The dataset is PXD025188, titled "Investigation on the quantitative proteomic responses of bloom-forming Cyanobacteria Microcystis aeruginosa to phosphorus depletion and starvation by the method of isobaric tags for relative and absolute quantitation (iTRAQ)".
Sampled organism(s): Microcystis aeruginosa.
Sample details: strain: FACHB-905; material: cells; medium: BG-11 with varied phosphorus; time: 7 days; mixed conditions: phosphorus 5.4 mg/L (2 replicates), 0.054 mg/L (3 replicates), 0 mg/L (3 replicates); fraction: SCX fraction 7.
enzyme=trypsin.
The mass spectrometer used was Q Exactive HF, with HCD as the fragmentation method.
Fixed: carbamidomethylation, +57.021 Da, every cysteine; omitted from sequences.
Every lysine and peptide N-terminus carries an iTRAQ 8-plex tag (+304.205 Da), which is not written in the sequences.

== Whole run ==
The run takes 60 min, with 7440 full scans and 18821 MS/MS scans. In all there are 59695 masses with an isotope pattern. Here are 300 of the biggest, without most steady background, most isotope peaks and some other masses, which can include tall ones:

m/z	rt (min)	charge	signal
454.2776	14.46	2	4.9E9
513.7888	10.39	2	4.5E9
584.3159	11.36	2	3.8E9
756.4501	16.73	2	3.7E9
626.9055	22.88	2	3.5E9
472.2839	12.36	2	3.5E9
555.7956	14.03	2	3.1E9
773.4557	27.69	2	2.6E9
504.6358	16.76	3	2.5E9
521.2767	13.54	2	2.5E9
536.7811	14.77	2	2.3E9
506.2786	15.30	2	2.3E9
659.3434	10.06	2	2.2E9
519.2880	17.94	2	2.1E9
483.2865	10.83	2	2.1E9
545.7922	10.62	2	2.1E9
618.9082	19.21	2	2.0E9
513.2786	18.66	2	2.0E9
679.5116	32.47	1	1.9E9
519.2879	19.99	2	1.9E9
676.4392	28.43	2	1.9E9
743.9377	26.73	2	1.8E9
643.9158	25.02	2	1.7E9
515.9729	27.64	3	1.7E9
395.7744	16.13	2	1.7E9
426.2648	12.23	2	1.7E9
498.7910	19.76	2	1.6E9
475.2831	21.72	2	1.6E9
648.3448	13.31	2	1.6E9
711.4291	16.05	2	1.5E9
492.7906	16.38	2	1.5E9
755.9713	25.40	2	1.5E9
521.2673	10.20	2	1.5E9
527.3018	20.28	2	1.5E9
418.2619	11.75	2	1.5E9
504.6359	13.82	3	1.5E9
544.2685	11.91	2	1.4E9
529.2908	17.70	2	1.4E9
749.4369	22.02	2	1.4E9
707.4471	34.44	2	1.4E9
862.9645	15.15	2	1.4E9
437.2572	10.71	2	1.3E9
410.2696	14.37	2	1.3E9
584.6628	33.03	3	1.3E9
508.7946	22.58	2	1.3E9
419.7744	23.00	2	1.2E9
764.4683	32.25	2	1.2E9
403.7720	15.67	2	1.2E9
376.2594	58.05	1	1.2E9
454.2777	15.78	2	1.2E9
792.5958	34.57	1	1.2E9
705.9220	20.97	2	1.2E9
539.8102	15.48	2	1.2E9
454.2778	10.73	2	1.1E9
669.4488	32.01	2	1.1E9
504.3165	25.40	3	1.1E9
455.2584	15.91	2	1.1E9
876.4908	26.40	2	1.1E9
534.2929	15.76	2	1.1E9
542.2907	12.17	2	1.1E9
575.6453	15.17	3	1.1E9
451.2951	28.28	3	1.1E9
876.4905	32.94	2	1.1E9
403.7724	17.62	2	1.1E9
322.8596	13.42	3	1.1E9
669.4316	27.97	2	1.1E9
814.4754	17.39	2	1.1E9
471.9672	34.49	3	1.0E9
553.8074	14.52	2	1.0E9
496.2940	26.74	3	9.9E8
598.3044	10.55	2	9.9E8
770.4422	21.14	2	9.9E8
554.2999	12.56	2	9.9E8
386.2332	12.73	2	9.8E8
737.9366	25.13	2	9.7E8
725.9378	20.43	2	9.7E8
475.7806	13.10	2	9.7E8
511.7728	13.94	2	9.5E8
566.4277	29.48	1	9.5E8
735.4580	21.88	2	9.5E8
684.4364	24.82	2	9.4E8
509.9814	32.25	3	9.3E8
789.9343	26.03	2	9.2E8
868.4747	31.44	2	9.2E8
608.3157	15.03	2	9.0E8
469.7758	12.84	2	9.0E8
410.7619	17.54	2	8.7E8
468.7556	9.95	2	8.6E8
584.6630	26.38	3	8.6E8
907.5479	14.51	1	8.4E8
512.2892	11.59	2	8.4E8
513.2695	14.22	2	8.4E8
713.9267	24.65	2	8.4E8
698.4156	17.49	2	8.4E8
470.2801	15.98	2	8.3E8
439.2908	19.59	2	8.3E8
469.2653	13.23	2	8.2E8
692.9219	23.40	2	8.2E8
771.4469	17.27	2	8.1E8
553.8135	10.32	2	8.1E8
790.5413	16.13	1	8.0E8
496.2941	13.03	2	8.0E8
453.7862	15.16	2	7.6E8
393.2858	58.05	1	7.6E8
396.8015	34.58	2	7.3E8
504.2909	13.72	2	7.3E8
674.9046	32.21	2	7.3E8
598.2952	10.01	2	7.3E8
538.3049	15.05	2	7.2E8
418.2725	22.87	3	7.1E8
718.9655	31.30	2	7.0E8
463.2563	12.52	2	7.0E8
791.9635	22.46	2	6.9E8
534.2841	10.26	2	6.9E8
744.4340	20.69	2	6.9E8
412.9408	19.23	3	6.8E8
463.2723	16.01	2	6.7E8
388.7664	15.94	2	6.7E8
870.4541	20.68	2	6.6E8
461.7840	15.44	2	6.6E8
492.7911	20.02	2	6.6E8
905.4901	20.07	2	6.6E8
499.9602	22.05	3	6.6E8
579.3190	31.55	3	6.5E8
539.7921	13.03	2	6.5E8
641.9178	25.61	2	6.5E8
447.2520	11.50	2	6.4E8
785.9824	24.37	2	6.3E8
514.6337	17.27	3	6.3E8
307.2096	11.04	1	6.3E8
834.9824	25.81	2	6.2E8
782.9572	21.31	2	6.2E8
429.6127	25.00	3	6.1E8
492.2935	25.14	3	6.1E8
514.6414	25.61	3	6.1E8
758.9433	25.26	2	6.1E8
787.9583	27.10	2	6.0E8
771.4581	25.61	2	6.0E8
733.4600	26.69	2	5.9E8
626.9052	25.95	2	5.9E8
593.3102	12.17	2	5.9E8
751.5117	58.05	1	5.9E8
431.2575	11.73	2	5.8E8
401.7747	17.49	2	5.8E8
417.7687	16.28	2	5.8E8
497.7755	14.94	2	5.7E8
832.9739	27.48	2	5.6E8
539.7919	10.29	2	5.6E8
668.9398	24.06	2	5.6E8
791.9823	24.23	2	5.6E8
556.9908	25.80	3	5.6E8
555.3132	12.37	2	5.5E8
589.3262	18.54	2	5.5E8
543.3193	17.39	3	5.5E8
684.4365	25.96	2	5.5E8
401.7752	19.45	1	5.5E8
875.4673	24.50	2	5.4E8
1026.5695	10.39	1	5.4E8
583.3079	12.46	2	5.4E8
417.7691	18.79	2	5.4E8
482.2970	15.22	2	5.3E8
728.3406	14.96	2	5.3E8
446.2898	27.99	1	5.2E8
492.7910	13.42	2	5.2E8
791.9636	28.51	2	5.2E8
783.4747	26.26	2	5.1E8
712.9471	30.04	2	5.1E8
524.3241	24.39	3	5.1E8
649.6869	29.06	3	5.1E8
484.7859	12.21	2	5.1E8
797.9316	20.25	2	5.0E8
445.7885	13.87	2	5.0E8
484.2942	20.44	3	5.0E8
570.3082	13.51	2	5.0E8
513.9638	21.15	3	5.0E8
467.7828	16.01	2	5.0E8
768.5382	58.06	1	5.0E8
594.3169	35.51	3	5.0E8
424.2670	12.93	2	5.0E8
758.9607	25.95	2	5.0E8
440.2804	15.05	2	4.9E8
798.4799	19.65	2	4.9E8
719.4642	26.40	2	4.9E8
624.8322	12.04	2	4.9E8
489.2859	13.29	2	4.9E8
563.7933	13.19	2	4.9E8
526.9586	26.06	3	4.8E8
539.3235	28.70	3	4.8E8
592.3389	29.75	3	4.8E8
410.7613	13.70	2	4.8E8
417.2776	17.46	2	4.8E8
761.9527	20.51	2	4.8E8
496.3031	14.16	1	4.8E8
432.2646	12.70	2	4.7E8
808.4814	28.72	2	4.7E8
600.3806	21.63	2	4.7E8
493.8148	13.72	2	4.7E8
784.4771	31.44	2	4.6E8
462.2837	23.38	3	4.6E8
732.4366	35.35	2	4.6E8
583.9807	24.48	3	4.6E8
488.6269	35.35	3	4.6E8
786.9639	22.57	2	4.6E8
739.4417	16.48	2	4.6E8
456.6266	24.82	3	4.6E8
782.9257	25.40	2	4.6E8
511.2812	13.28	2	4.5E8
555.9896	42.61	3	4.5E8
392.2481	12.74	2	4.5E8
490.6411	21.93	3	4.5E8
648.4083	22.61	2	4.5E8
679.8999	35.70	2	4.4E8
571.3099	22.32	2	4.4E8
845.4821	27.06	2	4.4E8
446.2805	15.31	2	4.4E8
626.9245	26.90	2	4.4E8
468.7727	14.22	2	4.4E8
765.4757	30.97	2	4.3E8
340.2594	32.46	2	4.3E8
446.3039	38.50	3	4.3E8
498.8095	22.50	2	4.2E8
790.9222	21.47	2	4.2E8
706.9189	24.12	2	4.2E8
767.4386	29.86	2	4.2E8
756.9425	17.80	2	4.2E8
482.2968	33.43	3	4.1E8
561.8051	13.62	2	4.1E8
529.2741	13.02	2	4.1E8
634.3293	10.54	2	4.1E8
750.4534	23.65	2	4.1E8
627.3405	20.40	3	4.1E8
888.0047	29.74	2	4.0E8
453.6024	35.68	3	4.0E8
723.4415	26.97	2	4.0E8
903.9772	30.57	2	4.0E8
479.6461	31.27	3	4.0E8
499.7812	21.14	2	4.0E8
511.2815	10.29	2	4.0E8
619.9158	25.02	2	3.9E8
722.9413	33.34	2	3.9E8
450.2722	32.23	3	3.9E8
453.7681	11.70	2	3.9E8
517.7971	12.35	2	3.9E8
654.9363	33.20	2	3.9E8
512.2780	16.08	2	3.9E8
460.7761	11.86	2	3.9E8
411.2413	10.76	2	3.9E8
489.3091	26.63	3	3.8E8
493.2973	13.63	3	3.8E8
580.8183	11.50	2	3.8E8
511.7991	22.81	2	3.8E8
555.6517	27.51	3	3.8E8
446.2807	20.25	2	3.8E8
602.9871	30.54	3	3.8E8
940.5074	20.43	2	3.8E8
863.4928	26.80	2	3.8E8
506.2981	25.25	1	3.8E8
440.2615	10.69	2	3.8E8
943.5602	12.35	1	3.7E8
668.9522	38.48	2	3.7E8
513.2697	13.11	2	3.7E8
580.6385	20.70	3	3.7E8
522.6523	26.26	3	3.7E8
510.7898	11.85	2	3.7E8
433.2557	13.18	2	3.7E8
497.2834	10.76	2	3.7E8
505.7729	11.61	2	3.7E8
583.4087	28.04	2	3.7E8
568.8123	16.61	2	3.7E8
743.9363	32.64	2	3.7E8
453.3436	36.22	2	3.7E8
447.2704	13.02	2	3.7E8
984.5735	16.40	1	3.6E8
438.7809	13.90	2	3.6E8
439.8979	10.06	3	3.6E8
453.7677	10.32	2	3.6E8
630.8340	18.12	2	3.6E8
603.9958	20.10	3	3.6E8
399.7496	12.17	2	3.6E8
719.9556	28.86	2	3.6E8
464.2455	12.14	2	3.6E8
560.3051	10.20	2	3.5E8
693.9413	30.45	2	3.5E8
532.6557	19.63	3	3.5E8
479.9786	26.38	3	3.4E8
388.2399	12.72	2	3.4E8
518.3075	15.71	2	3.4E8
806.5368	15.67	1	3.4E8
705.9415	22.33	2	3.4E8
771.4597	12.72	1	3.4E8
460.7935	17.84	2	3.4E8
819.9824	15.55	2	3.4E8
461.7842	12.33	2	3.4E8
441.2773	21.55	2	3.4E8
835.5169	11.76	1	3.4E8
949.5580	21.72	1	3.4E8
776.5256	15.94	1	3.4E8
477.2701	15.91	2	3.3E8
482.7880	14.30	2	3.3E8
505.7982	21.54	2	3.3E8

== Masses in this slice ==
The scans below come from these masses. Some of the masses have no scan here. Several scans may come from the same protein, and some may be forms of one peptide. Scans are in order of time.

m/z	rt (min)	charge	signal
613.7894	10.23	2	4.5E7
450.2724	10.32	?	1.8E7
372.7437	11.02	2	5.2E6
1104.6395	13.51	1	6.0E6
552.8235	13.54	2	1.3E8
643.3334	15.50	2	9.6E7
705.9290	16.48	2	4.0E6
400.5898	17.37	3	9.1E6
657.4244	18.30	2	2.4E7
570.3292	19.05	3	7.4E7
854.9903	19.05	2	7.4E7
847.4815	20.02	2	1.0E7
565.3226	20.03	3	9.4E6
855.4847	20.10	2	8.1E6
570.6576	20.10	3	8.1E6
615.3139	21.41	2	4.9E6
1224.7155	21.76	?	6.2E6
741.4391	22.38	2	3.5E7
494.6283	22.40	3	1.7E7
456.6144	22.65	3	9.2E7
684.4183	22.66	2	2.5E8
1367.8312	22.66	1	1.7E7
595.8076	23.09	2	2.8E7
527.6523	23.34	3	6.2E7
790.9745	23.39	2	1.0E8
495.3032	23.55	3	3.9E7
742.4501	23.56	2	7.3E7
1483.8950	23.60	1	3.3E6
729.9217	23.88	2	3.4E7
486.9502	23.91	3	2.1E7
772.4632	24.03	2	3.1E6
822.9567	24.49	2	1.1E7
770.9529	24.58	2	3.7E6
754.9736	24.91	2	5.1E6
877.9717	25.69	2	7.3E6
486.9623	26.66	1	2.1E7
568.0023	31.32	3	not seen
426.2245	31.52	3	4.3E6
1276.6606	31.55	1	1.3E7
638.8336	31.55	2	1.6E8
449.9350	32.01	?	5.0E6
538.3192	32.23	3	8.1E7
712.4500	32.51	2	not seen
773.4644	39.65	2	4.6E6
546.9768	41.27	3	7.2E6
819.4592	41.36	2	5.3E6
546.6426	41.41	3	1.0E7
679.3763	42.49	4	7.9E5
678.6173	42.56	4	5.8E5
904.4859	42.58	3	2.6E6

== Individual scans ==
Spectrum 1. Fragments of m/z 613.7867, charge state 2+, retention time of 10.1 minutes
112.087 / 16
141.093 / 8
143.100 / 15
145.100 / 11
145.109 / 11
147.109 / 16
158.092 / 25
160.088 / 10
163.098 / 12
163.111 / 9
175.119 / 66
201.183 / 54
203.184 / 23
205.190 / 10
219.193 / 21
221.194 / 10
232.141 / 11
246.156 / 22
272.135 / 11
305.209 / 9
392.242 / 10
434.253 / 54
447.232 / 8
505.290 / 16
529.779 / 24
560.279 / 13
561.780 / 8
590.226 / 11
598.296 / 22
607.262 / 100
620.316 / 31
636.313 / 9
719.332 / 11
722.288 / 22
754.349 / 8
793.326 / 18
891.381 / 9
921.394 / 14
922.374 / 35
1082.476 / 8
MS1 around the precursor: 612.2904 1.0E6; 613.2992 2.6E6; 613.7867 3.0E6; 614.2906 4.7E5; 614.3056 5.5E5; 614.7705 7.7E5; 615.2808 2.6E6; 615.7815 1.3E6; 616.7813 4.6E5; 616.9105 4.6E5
Ranking:
- EADCGTNR, 99%
Protein: DNA-directed RNA polymerase subunit beta' (rpoC2, B0JGK8)
Fragment annotation:
112.087 Imm-R-NH3
158.092 y1-NH3
175.119 y1
272.135 y2-NH3
434.253 b1
447.232 y4
505.290 b2
590.226 y5-NH3
607.262 y5
620.316 b3
722.288 y6
793.326 y7

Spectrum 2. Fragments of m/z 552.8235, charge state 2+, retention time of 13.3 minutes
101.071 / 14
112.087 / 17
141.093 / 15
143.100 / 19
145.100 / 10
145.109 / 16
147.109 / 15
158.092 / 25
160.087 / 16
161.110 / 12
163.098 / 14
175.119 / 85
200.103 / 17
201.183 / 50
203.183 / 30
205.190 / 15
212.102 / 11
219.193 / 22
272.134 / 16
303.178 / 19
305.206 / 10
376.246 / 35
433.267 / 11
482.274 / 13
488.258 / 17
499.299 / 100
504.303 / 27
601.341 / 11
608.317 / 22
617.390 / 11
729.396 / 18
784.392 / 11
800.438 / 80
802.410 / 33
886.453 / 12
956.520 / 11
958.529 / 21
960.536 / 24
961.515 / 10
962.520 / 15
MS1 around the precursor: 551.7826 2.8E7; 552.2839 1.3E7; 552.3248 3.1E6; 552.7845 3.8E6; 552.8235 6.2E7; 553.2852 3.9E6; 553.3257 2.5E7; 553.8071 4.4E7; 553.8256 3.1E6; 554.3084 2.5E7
Ranking:
- AQIAQNR, 95%
Protein: Putative HlyD family secretion protein (MAE_40900, B0JR43)
Fragment annotation:
101.071 Imm-Q
112.087 Imm-R-NH3
158.092 y1-NH3
175.119 y1
272.134 y2-NH3
376.246 b1
488.258 y4
504.303 b2
601.341 y5
617.390 b3
729.396 y6

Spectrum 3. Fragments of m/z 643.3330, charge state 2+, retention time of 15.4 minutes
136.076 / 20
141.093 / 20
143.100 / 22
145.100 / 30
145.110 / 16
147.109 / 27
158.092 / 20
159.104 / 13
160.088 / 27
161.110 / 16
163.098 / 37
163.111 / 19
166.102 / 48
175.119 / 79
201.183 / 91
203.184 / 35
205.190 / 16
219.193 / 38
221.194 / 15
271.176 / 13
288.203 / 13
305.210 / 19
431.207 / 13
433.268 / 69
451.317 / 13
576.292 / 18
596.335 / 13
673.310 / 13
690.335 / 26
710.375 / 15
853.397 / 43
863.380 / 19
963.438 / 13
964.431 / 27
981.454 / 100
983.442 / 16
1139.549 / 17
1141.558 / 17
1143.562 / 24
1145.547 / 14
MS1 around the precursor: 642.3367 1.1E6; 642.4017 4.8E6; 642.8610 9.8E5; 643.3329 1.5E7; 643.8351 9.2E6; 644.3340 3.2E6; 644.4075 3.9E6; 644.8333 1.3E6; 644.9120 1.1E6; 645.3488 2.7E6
Ranking:
- QYNQCLR, 75%
Protein: Allophycocyanin-B (apcD, B0JUJ7), if the peptide is right
Fragment annotation:
136.076 Imm-Y
158.092 y1-NH3
175.119 y1
271.176 y2-NH3
288.203 y2
305.210 cleaved tag
431.207 y3-NH3
433.268 b1
576.292 y4
596.335 b2
673.310 y5-NH3
690.335 y5
710.375 b3
853.397 y6

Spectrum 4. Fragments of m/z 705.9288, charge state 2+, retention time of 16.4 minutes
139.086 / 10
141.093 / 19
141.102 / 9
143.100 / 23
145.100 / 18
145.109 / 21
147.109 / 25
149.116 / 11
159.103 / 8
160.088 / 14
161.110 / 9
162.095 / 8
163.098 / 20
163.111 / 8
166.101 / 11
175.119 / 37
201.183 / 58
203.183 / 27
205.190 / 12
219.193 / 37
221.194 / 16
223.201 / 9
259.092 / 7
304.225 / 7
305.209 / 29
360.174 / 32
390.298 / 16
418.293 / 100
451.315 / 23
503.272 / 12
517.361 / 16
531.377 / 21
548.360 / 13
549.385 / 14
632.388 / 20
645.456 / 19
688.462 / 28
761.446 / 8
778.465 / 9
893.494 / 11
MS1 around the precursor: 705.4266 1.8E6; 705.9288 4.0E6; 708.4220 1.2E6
Ranking:
- IVDQAQK as its M+1 isotope, 95%
Protein: Allophycocyanin-B (apcD, B0JUJ7)
Fragment annotation:
305.209 cleaved tag
390.298 a1
418.293 b1
451.315 y1
517.361 b2
632.388 b3
761.446 y4-NH3
778.465 y4
893.494 y5

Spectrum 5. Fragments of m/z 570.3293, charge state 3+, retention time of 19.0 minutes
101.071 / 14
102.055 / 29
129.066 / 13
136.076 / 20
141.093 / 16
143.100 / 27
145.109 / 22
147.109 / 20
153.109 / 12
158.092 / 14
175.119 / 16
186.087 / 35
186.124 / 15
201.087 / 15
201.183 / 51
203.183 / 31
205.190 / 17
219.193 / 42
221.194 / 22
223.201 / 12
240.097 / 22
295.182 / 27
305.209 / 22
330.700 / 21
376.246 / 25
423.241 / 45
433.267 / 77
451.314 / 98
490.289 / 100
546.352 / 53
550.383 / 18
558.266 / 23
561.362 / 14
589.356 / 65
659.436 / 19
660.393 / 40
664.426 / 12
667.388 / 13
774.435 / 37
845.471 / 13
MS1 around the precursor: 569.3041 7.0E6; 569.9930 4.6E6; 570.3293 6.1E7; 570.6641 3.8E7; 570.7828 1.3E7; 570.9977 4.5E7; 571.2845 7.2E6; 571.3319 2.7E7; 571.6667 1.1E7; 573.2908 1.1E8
Ranking:
- ANVANAEANVK, 99%
Protein: Putative HlyD family secretion protein (MAE_40900, B0JR43)
Fragment annotation:
102.055 Imm-E
305.209 cleaved tag
376.246 b1
451.314 y1
490.289 b2
550.383 y2
561.362 a3
589.356 b3
660.393 b4
664.426 y3
774.435 b5
845.471 b6

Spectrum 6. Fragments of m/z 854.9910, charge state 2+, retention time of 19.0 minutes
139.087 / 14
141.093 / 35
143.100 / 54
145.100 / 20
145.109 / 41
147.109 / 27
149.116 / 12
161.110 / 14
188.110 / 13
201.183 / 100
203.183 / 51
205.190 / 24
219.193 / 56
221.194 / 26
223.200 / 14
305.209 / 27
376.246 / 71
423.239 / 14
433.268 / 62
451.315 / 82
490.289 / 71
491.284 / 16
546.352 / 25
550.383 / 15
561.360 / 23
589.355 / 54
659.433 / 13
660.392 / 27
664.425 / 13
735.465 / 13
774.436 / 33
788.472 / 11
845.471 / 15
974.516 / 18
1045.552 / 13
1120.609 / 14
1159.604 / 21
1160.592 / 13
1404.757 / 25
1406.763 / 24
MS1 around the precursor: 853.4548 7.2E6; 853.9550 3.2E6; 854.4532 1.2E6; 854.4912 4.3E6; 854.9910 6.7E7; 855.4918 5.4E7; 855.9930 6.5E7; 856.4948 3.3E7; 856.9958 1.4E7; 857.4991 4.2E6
The same neutral mass as scan 5, at another charge and at about the same time. Shared peaks include that scan's b2, b3, b4, b5, b6, y1, y2 and y3.
Ranking:
- ANVANAEANVK, 99%
Protein: Putative HlyD family secretion protein (MAE_40900, B0JR43)
Fragment annotation:
305.209 cleaved tag
376.246 b1
451.315 y1
490.289 b2
550.383 y2
561.360 a3
589.355 b3
660.392 b4
664.425 y3
735.465 y4
774.436 b5
845.471 b6
974.516 b7
1045.552 b8
1120.609 y8
1159.604 b9

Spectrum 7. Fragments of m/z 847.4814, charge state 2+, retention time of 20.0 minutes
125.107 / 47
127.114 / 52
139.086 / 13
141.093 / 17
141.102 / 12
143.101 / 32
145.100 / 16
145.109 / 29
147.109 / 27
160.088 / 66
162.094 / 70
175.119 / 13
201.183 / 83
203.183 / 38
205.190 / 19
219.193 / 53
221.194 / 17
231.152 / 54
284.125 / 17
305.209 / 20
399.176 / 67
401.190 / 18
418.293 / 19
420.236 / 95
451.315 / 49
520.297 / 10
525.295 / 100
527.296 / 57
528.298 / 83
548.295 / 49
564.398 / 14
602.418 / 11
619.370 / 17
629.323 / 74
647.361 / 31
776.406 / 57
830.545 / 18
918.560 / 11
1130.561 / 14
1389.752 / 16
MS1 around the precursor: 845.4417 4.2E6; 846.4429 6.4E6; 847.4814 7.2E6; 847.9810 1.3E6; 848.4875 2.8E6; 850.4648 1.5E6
Ranking:
- DQVEAPGEIK, 99%
Protein: DNA-directed RNA polymerase subunit beta' (rpoC2, B0JGK8)
Fragment annotation:
284.125 internal PGE
305.209 cleaved tag
420.236 b1
451.315 y1
520.297 a2
548.295 b2
564.398 y2
619.370 a3
647.361 b3
776.406 b4
918.560 y6
1130.561 b8

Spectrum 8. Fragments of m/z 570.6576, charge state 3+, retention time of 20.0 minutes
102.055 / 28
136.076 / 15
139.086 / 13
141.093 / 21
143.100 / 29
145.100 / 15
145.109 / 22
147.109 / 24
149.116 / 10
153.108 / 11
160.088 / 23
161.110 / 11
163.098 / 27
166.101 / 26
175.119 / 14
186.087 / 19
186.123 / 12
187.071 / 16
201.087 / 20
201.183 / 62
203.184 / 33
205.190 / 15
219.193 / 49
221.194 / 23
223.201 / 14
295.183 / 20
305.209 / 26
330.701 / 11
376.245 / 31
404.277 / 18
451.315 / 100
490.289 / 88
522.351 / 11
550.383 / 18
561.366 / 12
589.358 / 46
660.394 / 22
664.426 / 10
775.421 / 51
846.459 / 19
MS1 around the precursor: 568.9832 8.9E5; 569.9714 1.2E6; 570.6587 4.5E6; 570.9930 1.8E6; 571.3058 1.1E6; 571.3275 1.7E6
Against scan 6, the neutral mass is about 0.98 Da heavier. Recurring here: scan 6's b1, b2, b3, b4, y1, y2 and y3. Shifted by that mass: scan 6's b5 to 775.421, b6 to 846.459.
Ranking:
- ANVAN(deam)AEANVK, 99%
Protein: Putative HlyD family secretion protein (MAE_40900, B0JR43)
Fragment annotation:
102.055 Imm-E
305.209 cleaved tag
376.245 b1
451.315 y1
490.289 b2
550.383 y2
561.366 a3
589.358 b3
660.394 b4
664.426 y3
775.421 b5
846.459 b6

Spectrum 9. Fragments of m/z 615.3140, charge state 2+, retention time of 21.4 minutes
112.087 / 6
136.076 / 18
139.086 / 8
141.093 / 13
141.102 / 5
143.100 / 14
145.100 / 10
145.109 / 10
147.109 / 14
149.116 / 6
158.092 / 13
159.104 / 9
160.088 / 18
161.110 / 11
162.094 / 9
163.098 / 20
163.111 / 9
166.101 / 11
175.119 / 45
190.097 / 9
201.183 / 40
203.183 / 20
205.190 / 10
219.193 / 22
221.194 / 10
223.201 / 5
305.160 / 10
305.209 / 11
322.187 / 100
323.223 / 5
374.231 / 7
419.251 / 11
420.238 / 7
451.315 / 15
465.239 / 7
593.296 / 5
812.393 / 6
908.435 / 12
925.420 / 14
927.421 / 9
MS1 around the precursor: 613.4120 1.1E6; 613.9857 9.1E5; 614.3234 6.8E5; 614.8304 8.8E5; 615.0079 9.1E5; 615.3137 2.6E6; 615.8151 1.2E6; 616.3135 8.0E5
Ranking:
- CQSLDFR, 35%
Protein: Uncharacterized protein (MAE_36050, B0JNJ7), if the peptide is right
Fragment annotation:
112.087 Imm-R-NH3
158.092 y1-NH3
175.119 y1
305.160 y2-NH3
305.209 cleaved tag
322.187 y2
465.239 b1
593.296 b2
908.435 b5

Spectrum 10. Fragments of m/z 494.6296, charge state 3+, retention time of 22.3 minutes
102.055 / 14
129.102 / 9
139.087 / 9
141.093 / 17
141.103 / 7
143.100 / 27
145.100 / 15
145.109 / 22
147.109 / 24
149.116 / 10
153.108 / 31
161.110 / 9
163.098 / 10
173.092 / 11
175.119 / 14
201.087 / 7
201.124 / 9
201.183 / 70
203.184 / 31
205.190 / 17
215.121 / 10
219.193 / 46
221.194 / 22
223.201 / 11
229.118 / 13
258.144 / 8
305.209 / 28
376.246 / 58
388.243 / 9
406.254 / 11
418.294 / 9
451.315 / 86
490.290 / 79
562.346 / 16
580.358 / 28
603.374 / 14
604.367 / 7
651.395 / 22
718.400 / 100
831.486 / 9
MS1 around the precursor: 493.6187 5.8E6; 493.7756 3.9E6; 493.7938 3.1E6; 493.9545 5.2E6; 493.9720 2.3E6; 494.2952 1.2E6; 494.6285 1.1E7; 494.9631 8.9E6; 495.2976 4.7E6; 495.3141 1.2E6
Ranking:
- ANLDLAEK, 99%
Protein: Putative HlyD family secretion protein (MAE_40900, B0JR43)
Fragment annotation:
102.055 Imm-E
173.092 internal AE-CO
201.087 internal AE
201.124 internal LD-CO
229.118 internal LD
305.209 cleaved tag
376.246 b1
451.315 y1
490.290 b2
562.346 y2-H2O
580.358 y2
603.374 b3
651.395 y3
718.400 b4
831.486 b5

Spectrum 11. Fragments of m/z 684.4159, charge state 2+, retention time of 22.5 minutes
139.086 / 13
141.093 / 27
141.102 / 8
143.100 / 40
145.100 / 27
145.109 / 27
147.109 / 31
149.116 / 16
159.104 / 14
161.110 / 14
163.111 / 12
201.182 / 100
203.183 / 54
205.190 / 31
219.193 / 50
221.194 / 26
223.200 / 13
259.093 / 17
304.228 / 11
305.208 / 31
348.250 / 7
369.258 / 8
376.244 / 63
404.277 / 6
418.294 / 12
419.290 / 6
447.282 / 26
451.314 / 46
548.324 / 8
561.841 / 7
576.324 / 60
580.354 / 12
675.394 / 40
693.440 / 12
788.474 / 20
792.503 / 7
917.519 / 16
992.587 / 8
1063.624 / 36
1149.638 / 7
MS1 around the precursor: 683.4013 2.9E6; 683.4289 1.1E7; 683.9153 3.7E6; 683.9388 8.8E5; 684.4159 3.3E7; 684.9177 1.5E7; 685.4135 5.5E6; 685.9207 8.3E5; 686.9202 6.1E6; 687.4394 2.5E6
Ranking:
- AAEVLEK, 99%
Protein: Transaldolase (tal, B0JSK1)
Fragment annotation:
305.208 cleaved tag
348.250 a1
376.244 b1
419.290 a2
447.282 b2
451.314 y1
548.324 a3
576.324 b3
580.354 y2
675.394 b4
693.440 y3
788.474 b5
792.503 y4
917.519 b6
992.587 y6

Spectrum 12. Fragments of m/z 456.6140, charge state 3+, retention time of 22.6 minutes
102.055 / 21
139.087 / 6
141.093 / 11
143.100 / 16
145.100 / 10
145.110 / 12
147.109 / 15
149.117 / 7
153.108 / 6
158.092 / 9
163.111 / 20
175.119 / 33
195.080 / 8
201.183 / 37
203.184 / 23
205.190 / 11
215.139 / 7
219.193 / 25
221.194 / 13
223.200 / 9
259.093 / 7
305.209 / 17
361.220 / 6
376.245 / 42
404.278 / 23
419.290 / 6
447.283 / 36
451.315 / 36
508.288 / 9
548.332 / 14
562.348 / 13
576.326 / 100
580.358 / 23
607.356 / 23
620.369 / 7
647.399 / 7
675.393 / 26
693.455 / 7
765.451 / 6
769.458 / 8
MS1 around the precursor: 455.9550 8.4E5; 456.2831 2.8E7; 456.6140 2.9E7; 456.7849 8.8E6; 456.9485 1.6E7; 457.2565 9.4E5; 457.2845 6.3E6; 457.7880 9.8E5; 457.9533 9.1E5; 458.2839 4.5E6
Same neutral mass as scan 11, in a different charge state and at about the same time. Shared peaks include that scan's b1, b2, b3, b4, y1 and y2.
Ranking:
- AAEVLEK, 99%
Protein: Transaldolase (tal, B0JSK1)
Fragment annotation:
102.055 Imm-E
305.209 cleaved tag
376.245 b1
419.290 a2
447.283 b2
451.315 y1
548.332 a3
562.348 y2-H2O
576.326 b3
580.358 y2
647.399 a4
675.393 b4

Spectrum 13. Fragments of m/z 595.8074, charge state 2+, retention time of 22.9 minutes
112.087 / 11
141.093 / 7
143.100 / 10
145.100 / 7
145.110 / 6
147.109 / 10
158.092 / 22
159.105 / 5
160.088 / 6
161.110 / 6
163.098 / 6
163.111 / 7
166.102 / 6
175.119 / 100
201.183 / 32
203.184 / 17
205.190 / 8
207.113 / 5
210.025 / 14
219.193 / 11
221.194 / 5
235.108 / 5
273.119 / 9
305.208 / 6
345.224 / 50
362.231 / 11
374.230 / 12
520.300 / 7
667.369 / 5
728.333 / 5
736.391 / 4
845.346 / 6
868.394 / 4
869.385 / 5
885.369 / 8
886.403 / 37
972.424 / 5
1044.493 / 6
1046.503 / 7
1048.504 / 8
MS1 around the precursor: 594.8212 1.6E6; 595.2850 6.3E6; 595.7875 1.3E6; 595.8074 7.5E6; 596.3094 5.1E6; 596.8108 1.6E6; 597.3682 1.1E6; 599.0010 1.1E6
Ranking:
- GTGFSFDR, 99%
Protein: Glycogen synthase (glgA, B0JPD7)
Fragment annotation:
112.087 Imm-R-NH3
158.092 y1-NH3
175.119 y1
273.119 y2-NH3
362.231 b1
520.300 b3
667.369 b4
728.333 y6
736.391 b5-H2O

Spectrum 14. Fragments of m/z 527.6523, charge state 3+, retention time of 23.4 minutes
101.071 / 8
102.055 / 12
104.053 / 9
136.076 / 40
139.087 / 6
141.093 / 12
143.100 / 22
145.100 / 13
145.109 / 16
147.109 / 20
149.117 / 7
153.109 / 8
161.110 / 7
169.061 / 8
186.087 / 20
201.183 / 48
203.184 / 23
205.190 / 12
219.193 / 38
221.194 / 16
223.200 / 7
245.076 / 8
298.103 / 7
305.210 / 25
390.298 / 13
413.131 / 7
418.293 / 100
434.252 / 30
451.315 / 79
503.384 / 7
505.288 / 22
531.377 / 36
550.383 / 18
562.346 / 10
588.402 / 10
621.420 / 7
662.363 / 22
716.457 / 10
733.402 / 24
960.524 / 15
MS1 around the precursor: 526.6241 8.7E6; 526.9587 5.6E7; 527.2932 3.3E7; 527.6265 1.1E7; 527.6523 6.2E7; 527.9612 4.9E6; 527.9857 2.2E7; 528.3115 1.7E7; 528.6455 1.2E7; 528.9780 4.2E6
Ranking:
- LIGQEDAVK, 99%
Protein: ATP-dependent Clp protease ATPase subunit (MAE_59550, B0JJ69)
Fragment annotation:
101.071 Imm-Q
102.055 Imm-E
305.210 cleaved tag
390.298 a1
418.293 b1
451.315 y1
503.384 a2
531.377 b2
550.383 y2
588.402 b3
621.420 y3
716.457 b4
960.524 b6

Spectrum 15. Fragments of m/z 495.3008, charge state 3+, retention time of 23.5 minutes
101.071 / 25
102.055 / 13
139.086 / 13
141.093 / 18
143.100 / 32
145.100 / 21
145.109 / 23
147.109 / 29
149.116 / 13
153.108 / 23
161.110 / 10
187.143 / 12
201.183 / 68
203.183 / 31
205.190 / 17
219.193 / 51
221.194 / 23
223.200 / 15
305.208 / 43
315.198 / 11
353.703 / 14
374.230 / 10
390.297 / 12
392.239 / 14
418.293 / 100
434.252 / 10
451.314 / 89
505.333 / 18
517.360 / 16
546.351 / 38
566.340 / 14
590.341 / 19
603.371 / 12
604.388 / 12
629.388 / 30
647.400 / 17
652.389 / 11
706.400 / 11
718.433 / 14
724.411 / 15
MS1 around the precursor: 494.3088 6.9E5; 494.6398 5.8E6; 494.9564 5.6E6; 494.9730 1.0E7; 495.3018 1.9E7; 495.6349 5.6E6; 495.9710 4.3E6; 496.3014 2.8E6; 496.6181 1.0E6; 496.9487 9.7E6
Ranking:
- LQTLGTDK, 95%
Protein: Putative HlyD family secretion protein (MAE_40900, B0JR43)
Fragment annotation:
101.071 Imm-Q
305.208 cleaved tag
353.703 y4-H2O++
390.297 a1
418.293 b1
451.314 y1
546.351 b2
566.340 y2
629.388 b3-H2O
647.400 b3
706.400 y4-H2O
724.411 y4

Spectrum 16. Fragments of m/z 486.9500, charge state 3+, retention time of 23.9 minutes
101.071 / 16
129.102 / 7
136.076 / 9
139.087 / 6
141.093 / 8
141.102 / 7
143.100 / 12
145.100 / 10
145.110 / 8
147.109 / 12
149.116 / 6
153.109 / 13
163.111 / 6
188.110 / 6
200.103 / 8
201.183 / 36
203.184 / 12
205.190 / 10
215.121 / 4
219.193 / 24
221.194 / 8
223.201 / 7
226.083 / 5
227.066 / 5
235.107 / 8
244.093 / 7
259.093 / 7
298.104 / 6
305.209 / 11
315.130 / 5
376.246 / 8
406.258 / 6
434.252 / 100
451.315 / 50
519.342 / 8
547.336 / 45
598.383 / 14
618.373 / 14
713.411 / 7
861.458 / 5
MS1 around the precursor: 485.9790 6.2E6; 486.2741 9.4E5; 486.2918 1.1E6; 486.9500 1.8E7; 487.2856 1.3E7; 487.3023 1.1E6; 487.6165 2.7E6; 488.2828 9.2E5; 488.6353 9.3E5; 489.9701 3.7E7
Ranking:
- ELAQDFK, 99%
Protein: Transposase (MAE_50670, B0JX02)
Fragment annotation:
101.071 Imm-Q
200.103 internal AQ
244.093 internal QD
305.209 cleaved tag
315.130 internal AQD
406.258 a1
434.252 b1
451.315 y1
519.342 a2
547.336 b2
598.383 y2
618.373 b3
713.411 y3
861.458 b5

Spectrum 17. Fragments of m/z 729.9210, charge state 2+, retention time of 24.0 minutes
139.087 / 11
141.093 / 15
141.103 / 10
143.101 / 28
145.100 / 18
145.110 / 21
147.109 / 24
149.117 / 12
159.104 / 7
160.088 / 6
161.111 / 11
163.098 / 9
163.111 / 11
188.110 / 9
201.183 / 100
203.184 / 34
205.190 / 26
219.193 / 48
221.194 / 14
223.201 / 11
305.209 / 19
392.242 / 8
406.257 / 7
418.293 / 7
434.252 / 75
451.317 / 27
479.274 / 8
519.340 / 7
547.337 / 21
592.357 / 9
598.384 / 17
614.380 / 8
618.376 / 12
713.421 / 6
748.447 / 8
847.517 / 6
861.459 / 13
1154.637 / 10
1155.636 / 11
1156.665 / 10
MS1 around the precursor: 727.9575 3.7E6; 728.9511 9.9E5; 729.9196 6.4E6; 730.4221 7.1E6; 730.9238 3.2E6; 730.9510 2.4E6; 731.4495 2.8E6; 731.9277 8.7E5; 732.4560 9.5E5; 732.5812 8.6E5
The same neutral mass as scan 16, in a different charge state and at about the same time. Shared peaks include that scan's b1, b2, b3, b5, y1 and y2.
Ranking:
- ELAQDFK, 99%
Protein: Transposase (MAE_50670, B0JX02)
Fragment annotation:
305.209 cleaved tag
406.257 a1
434.252 b1
451.317 y1
519.340 a2
547.337 b2
598.384 y2
618.376 b3
861.459 b5

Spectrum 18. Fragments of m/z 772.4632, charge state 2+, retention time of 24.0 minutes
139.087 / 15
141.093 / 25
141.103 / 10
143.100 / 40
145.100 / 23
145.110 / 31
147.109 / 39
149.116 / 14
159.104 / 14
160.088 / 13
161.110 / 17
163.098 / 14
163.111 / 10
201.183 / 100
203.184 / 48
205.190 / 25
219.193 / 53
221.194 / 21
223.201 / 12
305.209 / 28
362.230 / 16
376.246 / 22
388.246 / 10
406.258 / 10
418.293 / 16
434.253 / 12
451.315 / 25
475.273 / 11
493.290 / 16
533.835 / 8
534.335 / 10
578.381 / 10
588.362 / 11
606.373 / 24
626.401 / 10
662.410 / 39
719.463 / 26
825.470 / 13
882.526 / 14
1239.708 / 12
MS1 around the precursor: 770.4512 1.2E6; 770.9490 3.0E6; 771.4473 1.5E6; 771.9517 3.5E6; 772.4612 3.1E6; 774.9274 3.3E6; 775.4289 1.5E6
Ranking:
- TSIIYPGGK, 95%
Protein: McyB protein (mcyB, B0JPV4)
Fragment annotation:
305.209 cleaved tag
406.258 b1
451.315 y1
493.290 b2
578.381 a3
588.362 b3-H2O
606.373 b3
662.410 y4
719.463 b4
825.470 y5
882.526 b5

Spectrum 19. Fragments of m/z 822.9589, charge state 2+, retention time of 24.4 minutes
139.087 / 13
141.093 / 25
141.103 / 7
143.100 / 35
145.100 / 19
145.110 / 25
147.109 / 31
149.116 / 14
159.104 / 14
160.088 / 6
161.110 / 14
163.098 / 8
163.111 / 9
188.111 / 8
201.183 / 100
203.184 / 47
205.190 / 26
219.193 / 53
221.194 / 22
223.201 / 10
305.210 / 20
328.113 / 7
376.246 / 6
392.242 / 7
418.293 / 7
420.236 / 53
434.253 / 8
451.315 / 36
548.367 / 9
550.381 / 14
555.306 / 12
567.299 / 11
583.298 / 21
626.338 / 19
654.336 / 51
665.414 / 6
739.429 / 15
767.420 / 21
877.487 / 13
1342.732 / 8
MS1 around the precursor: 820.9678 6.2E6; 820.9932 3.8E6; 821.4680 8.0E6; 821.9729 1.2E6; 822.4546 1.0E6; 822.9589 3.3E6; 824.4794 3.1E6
Ranking:
- DYAIPDDVK as its M+1 isotope, 99%
Protein: Magnesium chelatase (MAE_36700, B0JNR2)
Fragment annotation:
305.210 cleaved tag
328.113 internal PDD
392.242 a1
420.236 b1
451.315 y1
550.381 y2
555.306 a2
583.298 b2
626.338 a3
654.336 b3
665.414 y3
739.429 a4
767.420 b4
877.487 y5

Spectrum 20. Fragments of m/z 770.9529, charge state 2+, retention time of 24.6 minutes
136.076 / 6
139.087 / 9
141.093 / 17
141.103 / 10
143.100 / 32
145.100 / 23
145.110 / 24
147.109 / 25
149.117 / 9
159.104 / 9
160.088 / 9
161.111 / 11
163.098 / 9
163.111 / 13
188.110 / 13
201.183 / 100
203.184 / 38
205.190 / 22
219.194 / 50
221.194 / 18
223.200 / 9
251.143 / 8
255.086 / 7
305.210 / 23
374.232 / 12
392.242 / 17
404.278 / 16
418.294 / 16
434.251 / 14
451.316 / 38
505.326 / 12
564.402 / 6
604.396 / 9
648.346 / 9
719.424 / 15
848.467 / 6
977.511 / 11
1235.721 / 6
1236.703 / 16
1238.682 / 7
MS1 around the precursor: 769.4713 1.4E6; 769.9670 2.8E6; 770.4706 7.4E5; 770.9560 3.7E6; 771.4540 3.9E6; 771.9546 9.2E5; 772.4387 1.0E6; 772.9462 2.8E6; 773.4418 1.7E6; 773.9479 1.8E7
Ranking:
- SLVN(deam)EELK, 99%
Protein: ATP-dependent Clp protease ATPase subunit (MAE_59550, B0JJ69)
Fragment annotation:
305.210 cleaved tag
392.242 b1
451.316 y1
505.326 b2
564.402 y2
604.396 b3
719.424 b4
848.467 b5
977.511 b6

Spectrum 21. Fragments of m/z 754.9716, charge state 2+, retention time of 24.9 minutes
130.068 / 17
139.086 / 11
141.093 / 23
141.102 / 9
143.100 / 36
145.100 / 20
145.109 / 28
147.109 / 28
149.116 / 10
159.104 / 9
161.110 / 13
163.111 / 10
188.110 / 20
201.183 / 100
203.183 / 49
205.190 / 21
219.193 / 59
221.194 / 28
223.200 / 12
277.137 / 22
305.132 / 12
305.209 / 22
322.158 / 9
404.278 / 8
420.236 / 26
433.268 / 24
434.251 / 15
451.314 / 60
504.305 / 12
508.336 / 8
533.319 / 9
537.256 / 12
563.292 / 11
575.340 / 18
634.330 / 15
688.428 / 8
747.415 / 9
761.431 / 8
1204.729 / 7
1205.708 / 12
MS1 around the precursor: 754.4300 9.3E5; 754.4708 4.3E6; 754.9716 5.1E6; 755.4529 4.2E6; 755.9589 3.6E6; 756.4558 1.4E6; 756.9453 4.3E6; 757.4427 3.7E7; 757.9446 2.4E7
Ranking:
- QAAIQAIGK as its M+1 isotope, 98%
Protein: Hydrophobic amino acid uptake ABC-transporter (MAE_24210, B0JH91)
Fragment annotation:
305.209 cleaved tag
433.268 b1
451.314 y1
504.305 b2
508.336 y2
575.340 b3
688.428 b4

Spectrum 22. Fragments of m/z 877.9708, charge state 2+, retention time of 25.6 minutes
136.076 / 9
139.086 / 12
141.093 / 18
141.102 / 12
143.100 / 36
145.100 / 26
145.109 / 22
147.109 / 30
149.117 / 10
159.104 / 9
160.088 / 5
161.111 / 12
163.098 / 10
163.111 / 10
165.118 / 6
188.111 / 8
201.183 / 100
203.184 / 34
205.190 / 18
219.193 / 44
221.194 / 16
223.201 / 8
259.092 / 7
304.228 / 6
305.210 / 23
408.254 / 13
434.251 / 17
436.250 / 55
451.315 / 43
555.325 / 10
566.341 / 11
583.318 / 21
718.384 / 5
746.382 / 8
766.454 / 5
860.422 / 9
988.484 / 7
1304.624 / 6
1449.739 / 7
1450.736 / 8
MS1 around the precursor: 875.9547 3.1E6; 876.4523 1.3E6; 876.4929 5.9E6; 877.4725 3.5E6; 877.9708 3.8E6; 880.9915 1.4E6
Ranking:
- MFYNQTVDK as its M+1 isotope, 99%
Protein: DNA-directed RNA polymerase subunit beta' (rpoC2, B0JGK8)
Fragment annotation:
136.076 Imm-Y
305.210 cleaved tag
408.254 a1
436.250 b1
451.315 y1
555.325 a2
566.341 y2
583.318 b2
718.384 a3
746.382 b3
766.454 y4
860.422 b4
988.484 b5

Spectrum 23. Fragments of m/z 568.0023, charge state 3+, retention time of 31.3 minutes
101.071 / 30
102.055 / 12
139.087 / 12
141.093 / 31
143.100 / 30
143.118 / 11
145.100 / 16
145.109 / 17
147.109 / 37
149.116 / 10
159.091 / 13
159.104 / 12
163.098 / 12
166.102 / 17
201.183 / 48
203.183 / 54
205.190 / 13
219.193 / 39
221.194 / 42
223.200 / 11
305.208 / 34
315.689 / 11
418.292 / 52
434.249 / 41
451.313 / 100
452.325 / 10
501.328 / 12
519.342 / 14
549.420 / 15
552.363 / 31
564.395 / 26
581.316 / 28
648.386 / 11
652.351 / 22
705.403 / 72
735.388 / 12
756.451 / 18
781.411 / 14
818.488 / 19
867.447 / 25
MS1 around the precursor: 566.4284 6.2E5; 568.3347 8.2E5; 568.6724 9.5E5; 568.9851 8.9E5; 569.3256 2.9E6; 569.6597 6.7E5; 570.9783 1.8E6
Ranking:
- LTEGIQGFTK, 99%
Protein: Transaldolase (tal, B0JSK1)
Fragment annotation:
101.071 Imm-Q
102.055 Imm-E
305.208 cleaved tag
418.292 b1
434.249 y5-NH3++
451.313 y1
501.328 b2-H2O
519.342 b2
552.363 y2
648.386 b3
705.403 b4
756.451 y4
818.488 b5

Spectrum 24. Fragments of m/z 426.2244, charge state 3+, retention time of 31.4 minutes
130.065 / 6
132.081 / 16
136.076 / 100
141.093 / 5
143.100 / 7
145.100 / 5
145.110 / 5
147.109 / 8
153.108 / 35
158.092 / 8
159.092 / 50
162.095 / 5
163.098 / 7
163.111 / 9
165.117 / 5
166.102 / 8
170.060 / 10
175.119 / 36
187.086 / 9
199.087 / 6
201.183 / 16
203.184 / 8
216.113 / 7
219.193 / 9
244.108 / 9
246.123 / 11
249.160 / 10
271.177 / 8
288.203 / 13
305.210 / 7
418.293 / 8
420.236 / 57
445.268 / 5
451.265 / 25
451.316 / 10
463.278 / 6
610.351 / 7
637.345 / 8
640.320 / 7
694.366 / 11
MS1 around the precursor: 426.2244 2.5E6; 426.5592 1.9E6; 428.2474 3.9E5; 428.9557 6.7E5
Ranking:
- DYGWYLR, 99%
Protein: Allophycocyanin-B (apcD, B0JUJ7)
Fragment annotation:
136.076 Imm-Y
158.092 y1-NH3
159.092 Imm-W
175.119 y1
216.113 internal GW-CO
244.108 internal GW
271.177 y2-NH3
288.203 y2
305.210 cleaved tag
420.236 b1
451.265 y3
637.345 y4
640.320 b3
694.366 y5

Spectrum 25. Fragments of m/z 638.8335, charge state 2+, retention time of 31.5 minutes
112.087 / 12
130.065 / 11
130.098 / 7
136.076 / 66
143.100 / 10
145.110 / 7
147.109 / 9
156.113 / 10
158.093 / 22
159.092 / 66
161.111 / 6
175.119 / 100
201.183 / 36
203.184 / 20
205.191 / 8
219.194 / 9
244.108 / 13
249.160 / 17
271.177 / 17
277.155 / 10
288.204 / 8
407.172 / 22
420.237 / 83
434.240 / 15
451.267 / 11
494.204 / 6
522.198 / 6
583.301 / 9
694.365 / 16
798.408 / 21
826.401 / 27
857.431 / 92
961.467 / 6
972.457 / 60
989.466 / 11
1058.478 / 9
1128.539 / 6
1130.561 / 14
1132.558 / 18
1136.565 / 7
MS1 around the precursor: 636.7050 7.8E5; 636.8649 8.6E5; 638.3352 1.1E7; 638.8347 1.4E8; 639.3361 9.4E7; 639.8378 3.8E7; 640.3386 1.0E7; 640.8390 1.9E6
The same neutral mass as scan 24, at another charge and at about the same time. Shared peaks include that scan's b1, y1, y2, y3 and y5.
Ranking:
- DYGWYLR, 95%
Protein: Allophycocyanin-B (apcD, B0JUJ7)
Fragment annotation:
112.087 Imm-R-NH3
136.076 Imm-Y
158.093 y1-NH3
159.092 Imm-W
175.119 y1
244.108 internal GW
249.160 internal YL-CO
271.177 y2-NH3
277.155 internal YL
288.204 y2
407.172 internal YGW
420.237 b1
434.240 y3-NH3
451.267 y3
583.301 b2
694.365 y5
798.408 a4
826.401 b4
857.431 y6
961.467 a5
989.466 b5

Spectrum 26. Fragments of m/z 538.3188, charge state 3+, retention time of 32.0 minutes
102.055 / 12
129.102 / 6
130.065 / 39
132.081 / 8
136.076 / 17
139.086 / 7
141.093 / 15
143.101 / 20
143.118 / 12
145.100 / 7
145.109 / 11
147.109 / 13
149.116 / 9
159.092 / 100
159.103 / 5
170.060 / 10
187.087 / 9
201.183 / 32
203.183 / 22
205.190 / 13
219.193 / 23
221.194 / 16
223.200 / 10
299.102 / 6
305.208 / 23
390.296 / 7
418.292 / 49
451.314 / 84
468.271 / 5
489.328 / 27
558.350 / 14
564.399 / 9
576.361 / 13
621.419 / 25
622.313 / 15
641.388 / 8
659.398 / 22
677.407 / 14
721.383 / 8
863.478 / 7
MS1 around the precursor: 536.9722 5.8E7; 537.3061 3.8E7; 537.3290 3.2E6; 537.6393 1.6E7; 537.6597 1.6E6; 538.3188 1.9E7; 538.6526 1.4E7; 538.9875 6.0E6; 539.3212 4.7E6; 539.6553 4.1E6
Ranking:
- IASTWEGIK, 99%
Protein: Transaldolase (tal, B0JSK1)
Fragment annotation:
102.055 Imm-E
159.092 Imm-W
305.208 cleaved tag
390.296 a1
418.292 b1
451.314 y1
489.328 b2
558.350 b3-H2O
564.399 y2
576.361 b3
621.419 y3
659.398 b4-H2O
677.407 b4
863.478 b5

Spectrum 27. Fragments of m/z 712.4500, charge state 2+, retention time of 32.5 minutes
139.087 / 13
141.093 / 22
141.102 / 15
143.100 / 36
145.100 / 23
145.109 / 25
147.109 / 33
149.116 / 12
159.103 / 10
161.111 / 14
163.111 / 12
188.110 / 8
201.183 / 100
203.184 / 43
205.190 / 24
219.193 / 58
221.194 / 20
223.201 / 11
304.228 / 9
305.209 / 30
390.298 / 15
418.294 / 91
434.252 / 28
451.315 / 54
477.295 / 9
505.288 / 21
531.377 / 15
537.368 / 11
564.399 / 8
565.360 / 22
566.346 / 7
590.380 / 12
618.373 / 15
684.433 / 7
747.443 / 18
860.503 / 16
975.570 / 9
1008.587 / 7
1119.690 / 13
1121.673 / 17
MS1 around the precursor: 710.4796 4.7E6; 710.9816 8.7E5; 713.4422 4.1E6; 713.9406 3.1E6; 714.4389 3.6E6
Ranking:
- EAILEIK, 95%
Protein: Peptide chain release factor 1 (prfA, B0JYC5)
Fragment annotation:
305.209 cleaved tag
434.252 b1
451.315 y1
477.295 a2
505.288 b2
564.399 y2
590.380 a3
618.373 b3
860.503 b5

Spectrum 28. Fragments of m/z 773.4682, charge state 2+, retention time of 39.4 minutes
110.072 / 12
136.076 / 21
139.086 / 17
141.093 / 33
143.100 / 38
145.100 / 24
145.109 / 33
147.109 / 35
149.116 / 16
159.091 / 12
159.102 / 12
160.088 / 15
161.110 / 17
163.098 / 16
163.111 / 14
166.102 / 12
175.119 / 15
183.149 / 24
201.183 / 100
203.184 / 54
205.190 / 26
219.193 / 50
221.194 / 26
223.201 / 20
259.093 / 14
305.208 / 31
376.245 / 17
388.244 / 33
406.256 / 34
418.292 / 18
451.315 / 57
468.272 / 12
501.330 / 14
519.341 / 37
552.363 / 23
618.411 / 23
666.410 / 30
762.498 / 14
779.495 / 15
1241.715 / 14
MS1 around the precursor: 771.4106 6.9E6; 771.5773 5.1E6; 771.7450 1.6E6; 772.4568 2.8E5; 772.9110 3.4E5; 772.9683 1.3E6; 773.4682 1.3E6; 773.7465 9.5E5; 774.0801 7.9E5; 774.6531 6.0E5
Ranking:
- TLFLWEK as its M+1 isotope, 95%
Protein: McyB protein (mcyB, B0JPV4)
Fragment annotation:
159.091 Imm-W
305.208 cleaved tag
406.256 b1
451.315 y1
501.330 b2-H2O
519.341 b2
666.410 b3
779.495 b4

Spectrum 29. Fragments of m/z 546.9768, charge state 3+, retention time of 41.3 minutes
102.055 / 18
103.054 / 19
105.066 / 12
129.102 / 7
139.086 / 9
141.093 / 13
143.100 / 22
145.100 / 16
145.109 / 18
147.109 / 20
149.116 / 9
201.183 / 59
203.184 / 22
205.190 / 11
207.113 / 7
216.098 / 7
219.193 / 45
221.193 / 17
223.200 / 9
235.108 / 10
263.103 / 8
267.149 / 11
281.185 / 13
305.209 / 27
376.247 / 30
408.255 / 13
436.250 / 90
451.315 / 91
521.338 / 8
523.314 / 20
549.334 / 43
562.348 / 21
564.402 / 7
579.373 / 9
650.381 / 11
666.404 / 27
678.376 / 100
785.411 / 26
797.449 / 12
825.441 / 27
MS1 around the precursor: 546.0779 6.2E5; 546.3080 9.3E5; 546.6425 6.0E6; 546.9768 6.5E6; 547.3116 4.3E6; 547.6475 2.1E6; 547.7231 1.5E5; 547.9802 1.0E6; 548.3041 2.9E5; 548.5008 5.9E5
Ranking:
- MIEFFSQK as its M+1 isotope, 99%
Protein: Aminopeptidase N (MAE_31480, B0JLE6)
Fragment annotation:
102.055 Imm-E
207.113 internal FS-CO
216.098 internal SQ
235.108 internal FS
305.209 cleaved tag
408.255 a1
436.250 b1
451.315 y1
521.338 a2
549.334 b2
562.348 y2-NH3
579.373 y2
650.381 a3
666.404 y3
678.376 b3
797.449 a4
825.441 b4

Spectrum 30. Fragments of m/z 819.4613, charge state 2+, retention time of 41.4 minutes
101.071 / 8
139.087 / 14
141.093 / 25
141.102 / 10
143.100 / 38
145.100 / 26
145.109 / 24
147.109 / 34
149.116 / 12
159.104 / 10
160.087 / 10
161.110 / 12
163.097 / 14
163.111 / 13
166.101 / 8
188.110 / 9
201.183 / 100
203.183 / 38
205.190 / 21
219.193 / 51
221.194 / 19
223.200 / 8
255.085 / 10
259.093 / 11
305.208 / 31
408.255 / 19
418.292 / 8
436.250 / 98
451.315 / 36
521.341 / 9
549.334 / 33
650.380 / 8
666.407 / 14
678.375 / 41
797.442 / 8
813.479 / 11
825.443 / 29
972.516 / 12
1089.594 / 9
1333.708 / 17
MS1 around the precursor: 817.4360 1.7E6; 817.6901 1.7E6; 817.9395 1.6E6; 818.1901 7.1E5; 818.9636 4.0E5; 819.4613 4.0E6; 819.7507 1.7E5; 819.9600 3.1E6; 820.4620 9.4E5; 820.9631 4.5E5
Ranking:
- MIEFFSQK, 99%
Protein: Aminopeptidase N (MAE_31480, B0JLE6)
Fragment annotation:
101.071 Imm-Q
305.208 cleaved tag
408.255 a1
436.250 b1
451.315 y1
521.341 a2
549.334 b2
650.380 a3
666.407 y3
678.375 b3
813.479 y4
825.443 b4
972.516 b5
1089.594 y6

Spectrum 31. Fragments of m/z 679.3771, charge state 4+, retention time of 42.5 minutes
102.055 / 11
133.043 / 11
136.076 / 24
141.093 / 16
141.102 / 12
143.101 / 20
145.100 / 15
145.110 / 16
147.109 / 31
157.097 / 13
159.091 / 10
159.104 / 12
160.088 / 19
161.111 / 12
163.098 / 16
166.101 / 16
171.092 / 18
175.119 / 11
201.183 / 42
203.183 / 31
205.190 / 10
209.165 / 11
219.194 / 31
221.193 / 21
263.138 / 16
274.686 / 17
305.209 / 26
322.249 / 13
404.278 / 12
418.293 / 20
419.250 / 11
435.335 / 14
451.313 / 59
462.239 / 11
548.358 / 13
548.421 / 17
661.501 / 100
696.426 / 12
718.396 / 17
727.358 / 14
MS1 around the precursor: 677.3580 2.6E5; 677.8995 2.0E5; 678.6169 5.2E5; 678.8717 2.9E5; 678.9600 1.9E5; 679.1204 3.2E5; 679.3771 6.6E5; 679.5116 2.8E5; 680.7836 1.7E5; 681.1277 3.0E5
Ranking: unassigned

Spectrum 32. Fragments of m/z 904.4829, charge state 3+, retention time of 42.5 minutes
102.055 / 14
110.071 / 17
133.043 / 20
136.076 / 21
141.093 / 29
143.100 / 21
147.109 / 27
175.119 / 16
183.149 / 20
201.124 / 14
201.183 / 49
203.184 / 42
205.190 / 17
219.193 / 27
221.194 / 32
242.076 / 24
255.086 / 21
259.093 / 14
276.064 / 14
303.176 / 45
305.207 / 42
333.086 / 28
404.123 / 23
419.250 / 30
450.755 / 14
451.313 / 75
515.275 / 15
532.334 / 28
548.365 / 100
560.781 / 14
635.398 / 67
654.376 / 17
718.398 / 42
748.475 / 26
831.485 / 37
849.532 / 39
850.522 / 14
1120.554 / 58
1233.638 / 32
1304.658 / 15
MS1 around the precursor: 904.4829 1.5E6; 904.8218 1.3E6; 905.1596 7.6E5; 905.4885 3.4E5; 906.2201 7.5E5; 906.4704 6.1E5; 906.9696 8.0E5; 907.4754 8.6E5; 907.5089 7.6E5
Ranking:
- NIGEICELAGCDLLTISPK, 99%
Protein: Transaldolase (tal, B0JSK1)
Fragment annotation:
102.055 Imm-E
133.043 Imm-C(cam)
201.124 internal IS
276.064 internal CD
305.207 cleaved tag
333.086 internal GCD
404.123 internal AGCD
419.250 b1
451.313 y1
532.334 b2
548.365 y2
635.398 y3
718.398 b4
748.475 y4
831.485 b5
849.532 y5
1120.554 b7
1233.638 b8
1304.658 b9

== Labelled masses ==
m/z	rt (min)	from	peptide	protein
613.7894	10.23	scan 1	EADCGTNR	rpoC2
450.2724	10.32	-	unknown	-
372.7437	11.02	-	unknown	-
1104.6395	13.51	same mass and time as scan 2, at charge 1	AQIAQNR	Putative HlyD family secretion protein (B0JR43)
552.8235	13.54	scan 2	AQIAQNR	Putative HlyD family secretion protein (B0JR43)
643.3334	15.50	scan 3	QYNQCLR (uncertain)	apcD, if the peptide is right
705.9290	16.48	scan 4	IVDQAQK as its M+1 isotope	apcD
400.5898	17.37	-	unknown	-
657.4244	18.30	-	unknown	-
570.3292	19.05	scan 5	ANVANAEANVK	Putative HlyD family secretion protein (B0JR43)
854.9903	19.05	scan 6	ANVANAEANVK	Putative HlyD family secretion protein (B0JR43)
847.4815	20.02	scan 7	DQVEAPGEIK	rpoC2
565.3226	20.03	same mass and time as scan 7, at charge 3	DQVEAPGEIK	rpoC2
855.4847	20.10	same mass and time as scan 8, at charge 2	ANVAN(deam)AEANVK	Putative HlyD family secretion protein (B0JR43)
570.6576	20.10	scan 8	ANVAN(deam)AEANVK	Putative HlyD family secretion protein (B0JR43)
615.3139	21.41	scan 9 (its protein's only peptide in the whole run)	CQSLDFR (only a guess)	Uncharacterized protein (B0JNJ7), if the peptide is right (rests on one peptide)
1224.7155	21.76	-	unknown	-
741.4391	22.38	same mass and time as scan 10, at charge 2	ANLDLAEK	Putative HlyD family secretion protein (B0JR43)
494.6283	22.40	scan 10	ANLDLAEK	Putative HlyD family secretion protein (B0JR43)
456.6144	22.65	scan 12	AAEVLEK	tal
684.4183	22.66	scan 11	AAEVLEK	tal
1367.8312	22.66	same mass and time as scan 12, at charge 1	AAEVLEK	tal
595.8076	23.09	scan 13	GTGFSFDR	glgA
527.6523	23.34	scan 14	LIGQEDAVK	ATP-dependent Clp protease ATPase subunit (B0JJ69)
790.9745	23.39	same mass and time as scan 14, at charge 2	LIGQEDAVK	ATP-dependent Clp protease ATPase subunit (B0JJ69)
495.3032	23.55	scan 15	LQTLGTDK	Putative HlyD family secretion protein (B0JR43)
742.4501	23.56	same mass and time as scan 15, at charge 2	LQTLGTDK	Putative HlyD family secretion protein (B0JR43)
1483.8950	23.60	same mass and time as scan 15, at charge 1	LQTLGTDK	Putative HlyD family secretion protein (B0JR43)
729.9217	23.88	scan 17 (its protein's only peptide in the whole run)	ELAQDFK	Transposase (B0JX02) (rests on one peptide)
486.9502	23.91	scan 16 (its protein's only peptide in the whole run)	ELAQDFK	Transposase (B0JX02) (rests on one peptide)
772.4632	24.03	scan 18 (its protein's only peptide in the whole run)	TSIIYPGGK	mcyB (rests on one peptide)
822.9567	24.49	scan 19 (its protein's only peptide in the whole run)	DYAIPDDVK as its M+1 isotope	Magnesium chelatase (B0JNR2) (rests on one peptide)
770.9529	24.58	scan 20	SLVN(deam)EELK	ATP-dependent Clp protease ATPase subunit (B0JJ69)
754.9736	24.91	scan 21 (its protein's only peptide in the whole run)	QAAIQAIGK as its M+1 isotope	Hydrophobic amino acid uptake ABC-transporter (B0JH91) (rests on one peptide)
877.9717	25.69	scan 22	MFYNQTVDK as its M+1 isotope	rpoC2
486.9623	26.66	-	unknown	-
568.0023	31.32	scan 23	LTEGIQGFTK	tal
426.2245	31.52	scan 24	DYGWYLR	apcD
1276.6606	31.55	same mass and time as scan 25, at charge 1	DYGWYLR	apcD
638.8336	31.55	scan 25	DYGWYLR	apcD
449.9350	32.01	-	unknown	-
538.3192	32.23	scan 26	IASTWEGIK	tal
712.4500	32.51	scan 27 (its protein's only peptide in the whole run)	EAILEIK	prfA (rests on one peptide)
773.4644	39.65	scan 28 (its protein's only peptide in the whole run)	TLFLWEK as its M+1 isotope	mcyB (rests on one peptide)
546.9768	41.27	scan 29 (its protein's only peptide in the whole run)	MIEFFSQK as its M+1 isotope	Aminopeptidase N (B0JLE6) (rests on one peptide)
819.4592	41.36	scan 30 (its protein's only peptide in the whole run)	MIEFFSQK	Aminopeptidase N (B0JLE6) (rests on one peptide)
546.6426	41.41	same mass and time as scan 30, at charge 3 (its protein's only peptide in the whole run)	MIEFFSQK	Aminopeptidase N (B0JLE6) (rests on one peptide)
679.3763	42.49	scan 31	unknown	-
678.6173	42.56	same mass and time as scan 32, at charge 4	NIGEICELAGCDLLTISPK	tal
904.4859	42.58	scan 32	NIGEICELAGCDLLTISPK	tal

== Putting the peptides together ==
- Scans 1, 7 and 22: 3 peptides of DNA-directed RNA polymerase subunit beta' (rpoC2, B0JGK8). These scans cover residues 1-9, 210-217 and 373-382 of its 1334 residues.
- Scans 2, 5, 6, 8, 10 and 15: 4 peptides of Putative HlyD family secretion protein (MAE_40900, B0JR43). These scans cover residues 42-49, 138-155 and 173-180 of its 485 residues.
- Scans 4, 24 and 25: 2 peptides of Allophycocyanin-B (apcD, B0JUJ7). These scans cover residues 50-56 and 84-90 of its 161 residues. Scan 3 may belong here too.
- Scans 11, 12, 23, 26 and 32: 4 peptides of Transaldolase (tal, B0JSK1). These scans cover residues 137-152, 232-250 and 300-309 of its 391 residues.
- Scans 14 and 20: 2 peptides of ATP-dependent Clp protease ATPase subunit (MAE_59550, B0JJ69). These scans cover residues 510-518 and 690-697 of its 821 residues.
- Scans 18 and 28: 2 peptides of McyB protein (mcyB, B0JPV4). These scans cover residues 71-77 and 1533-1541 of its 2126 residues.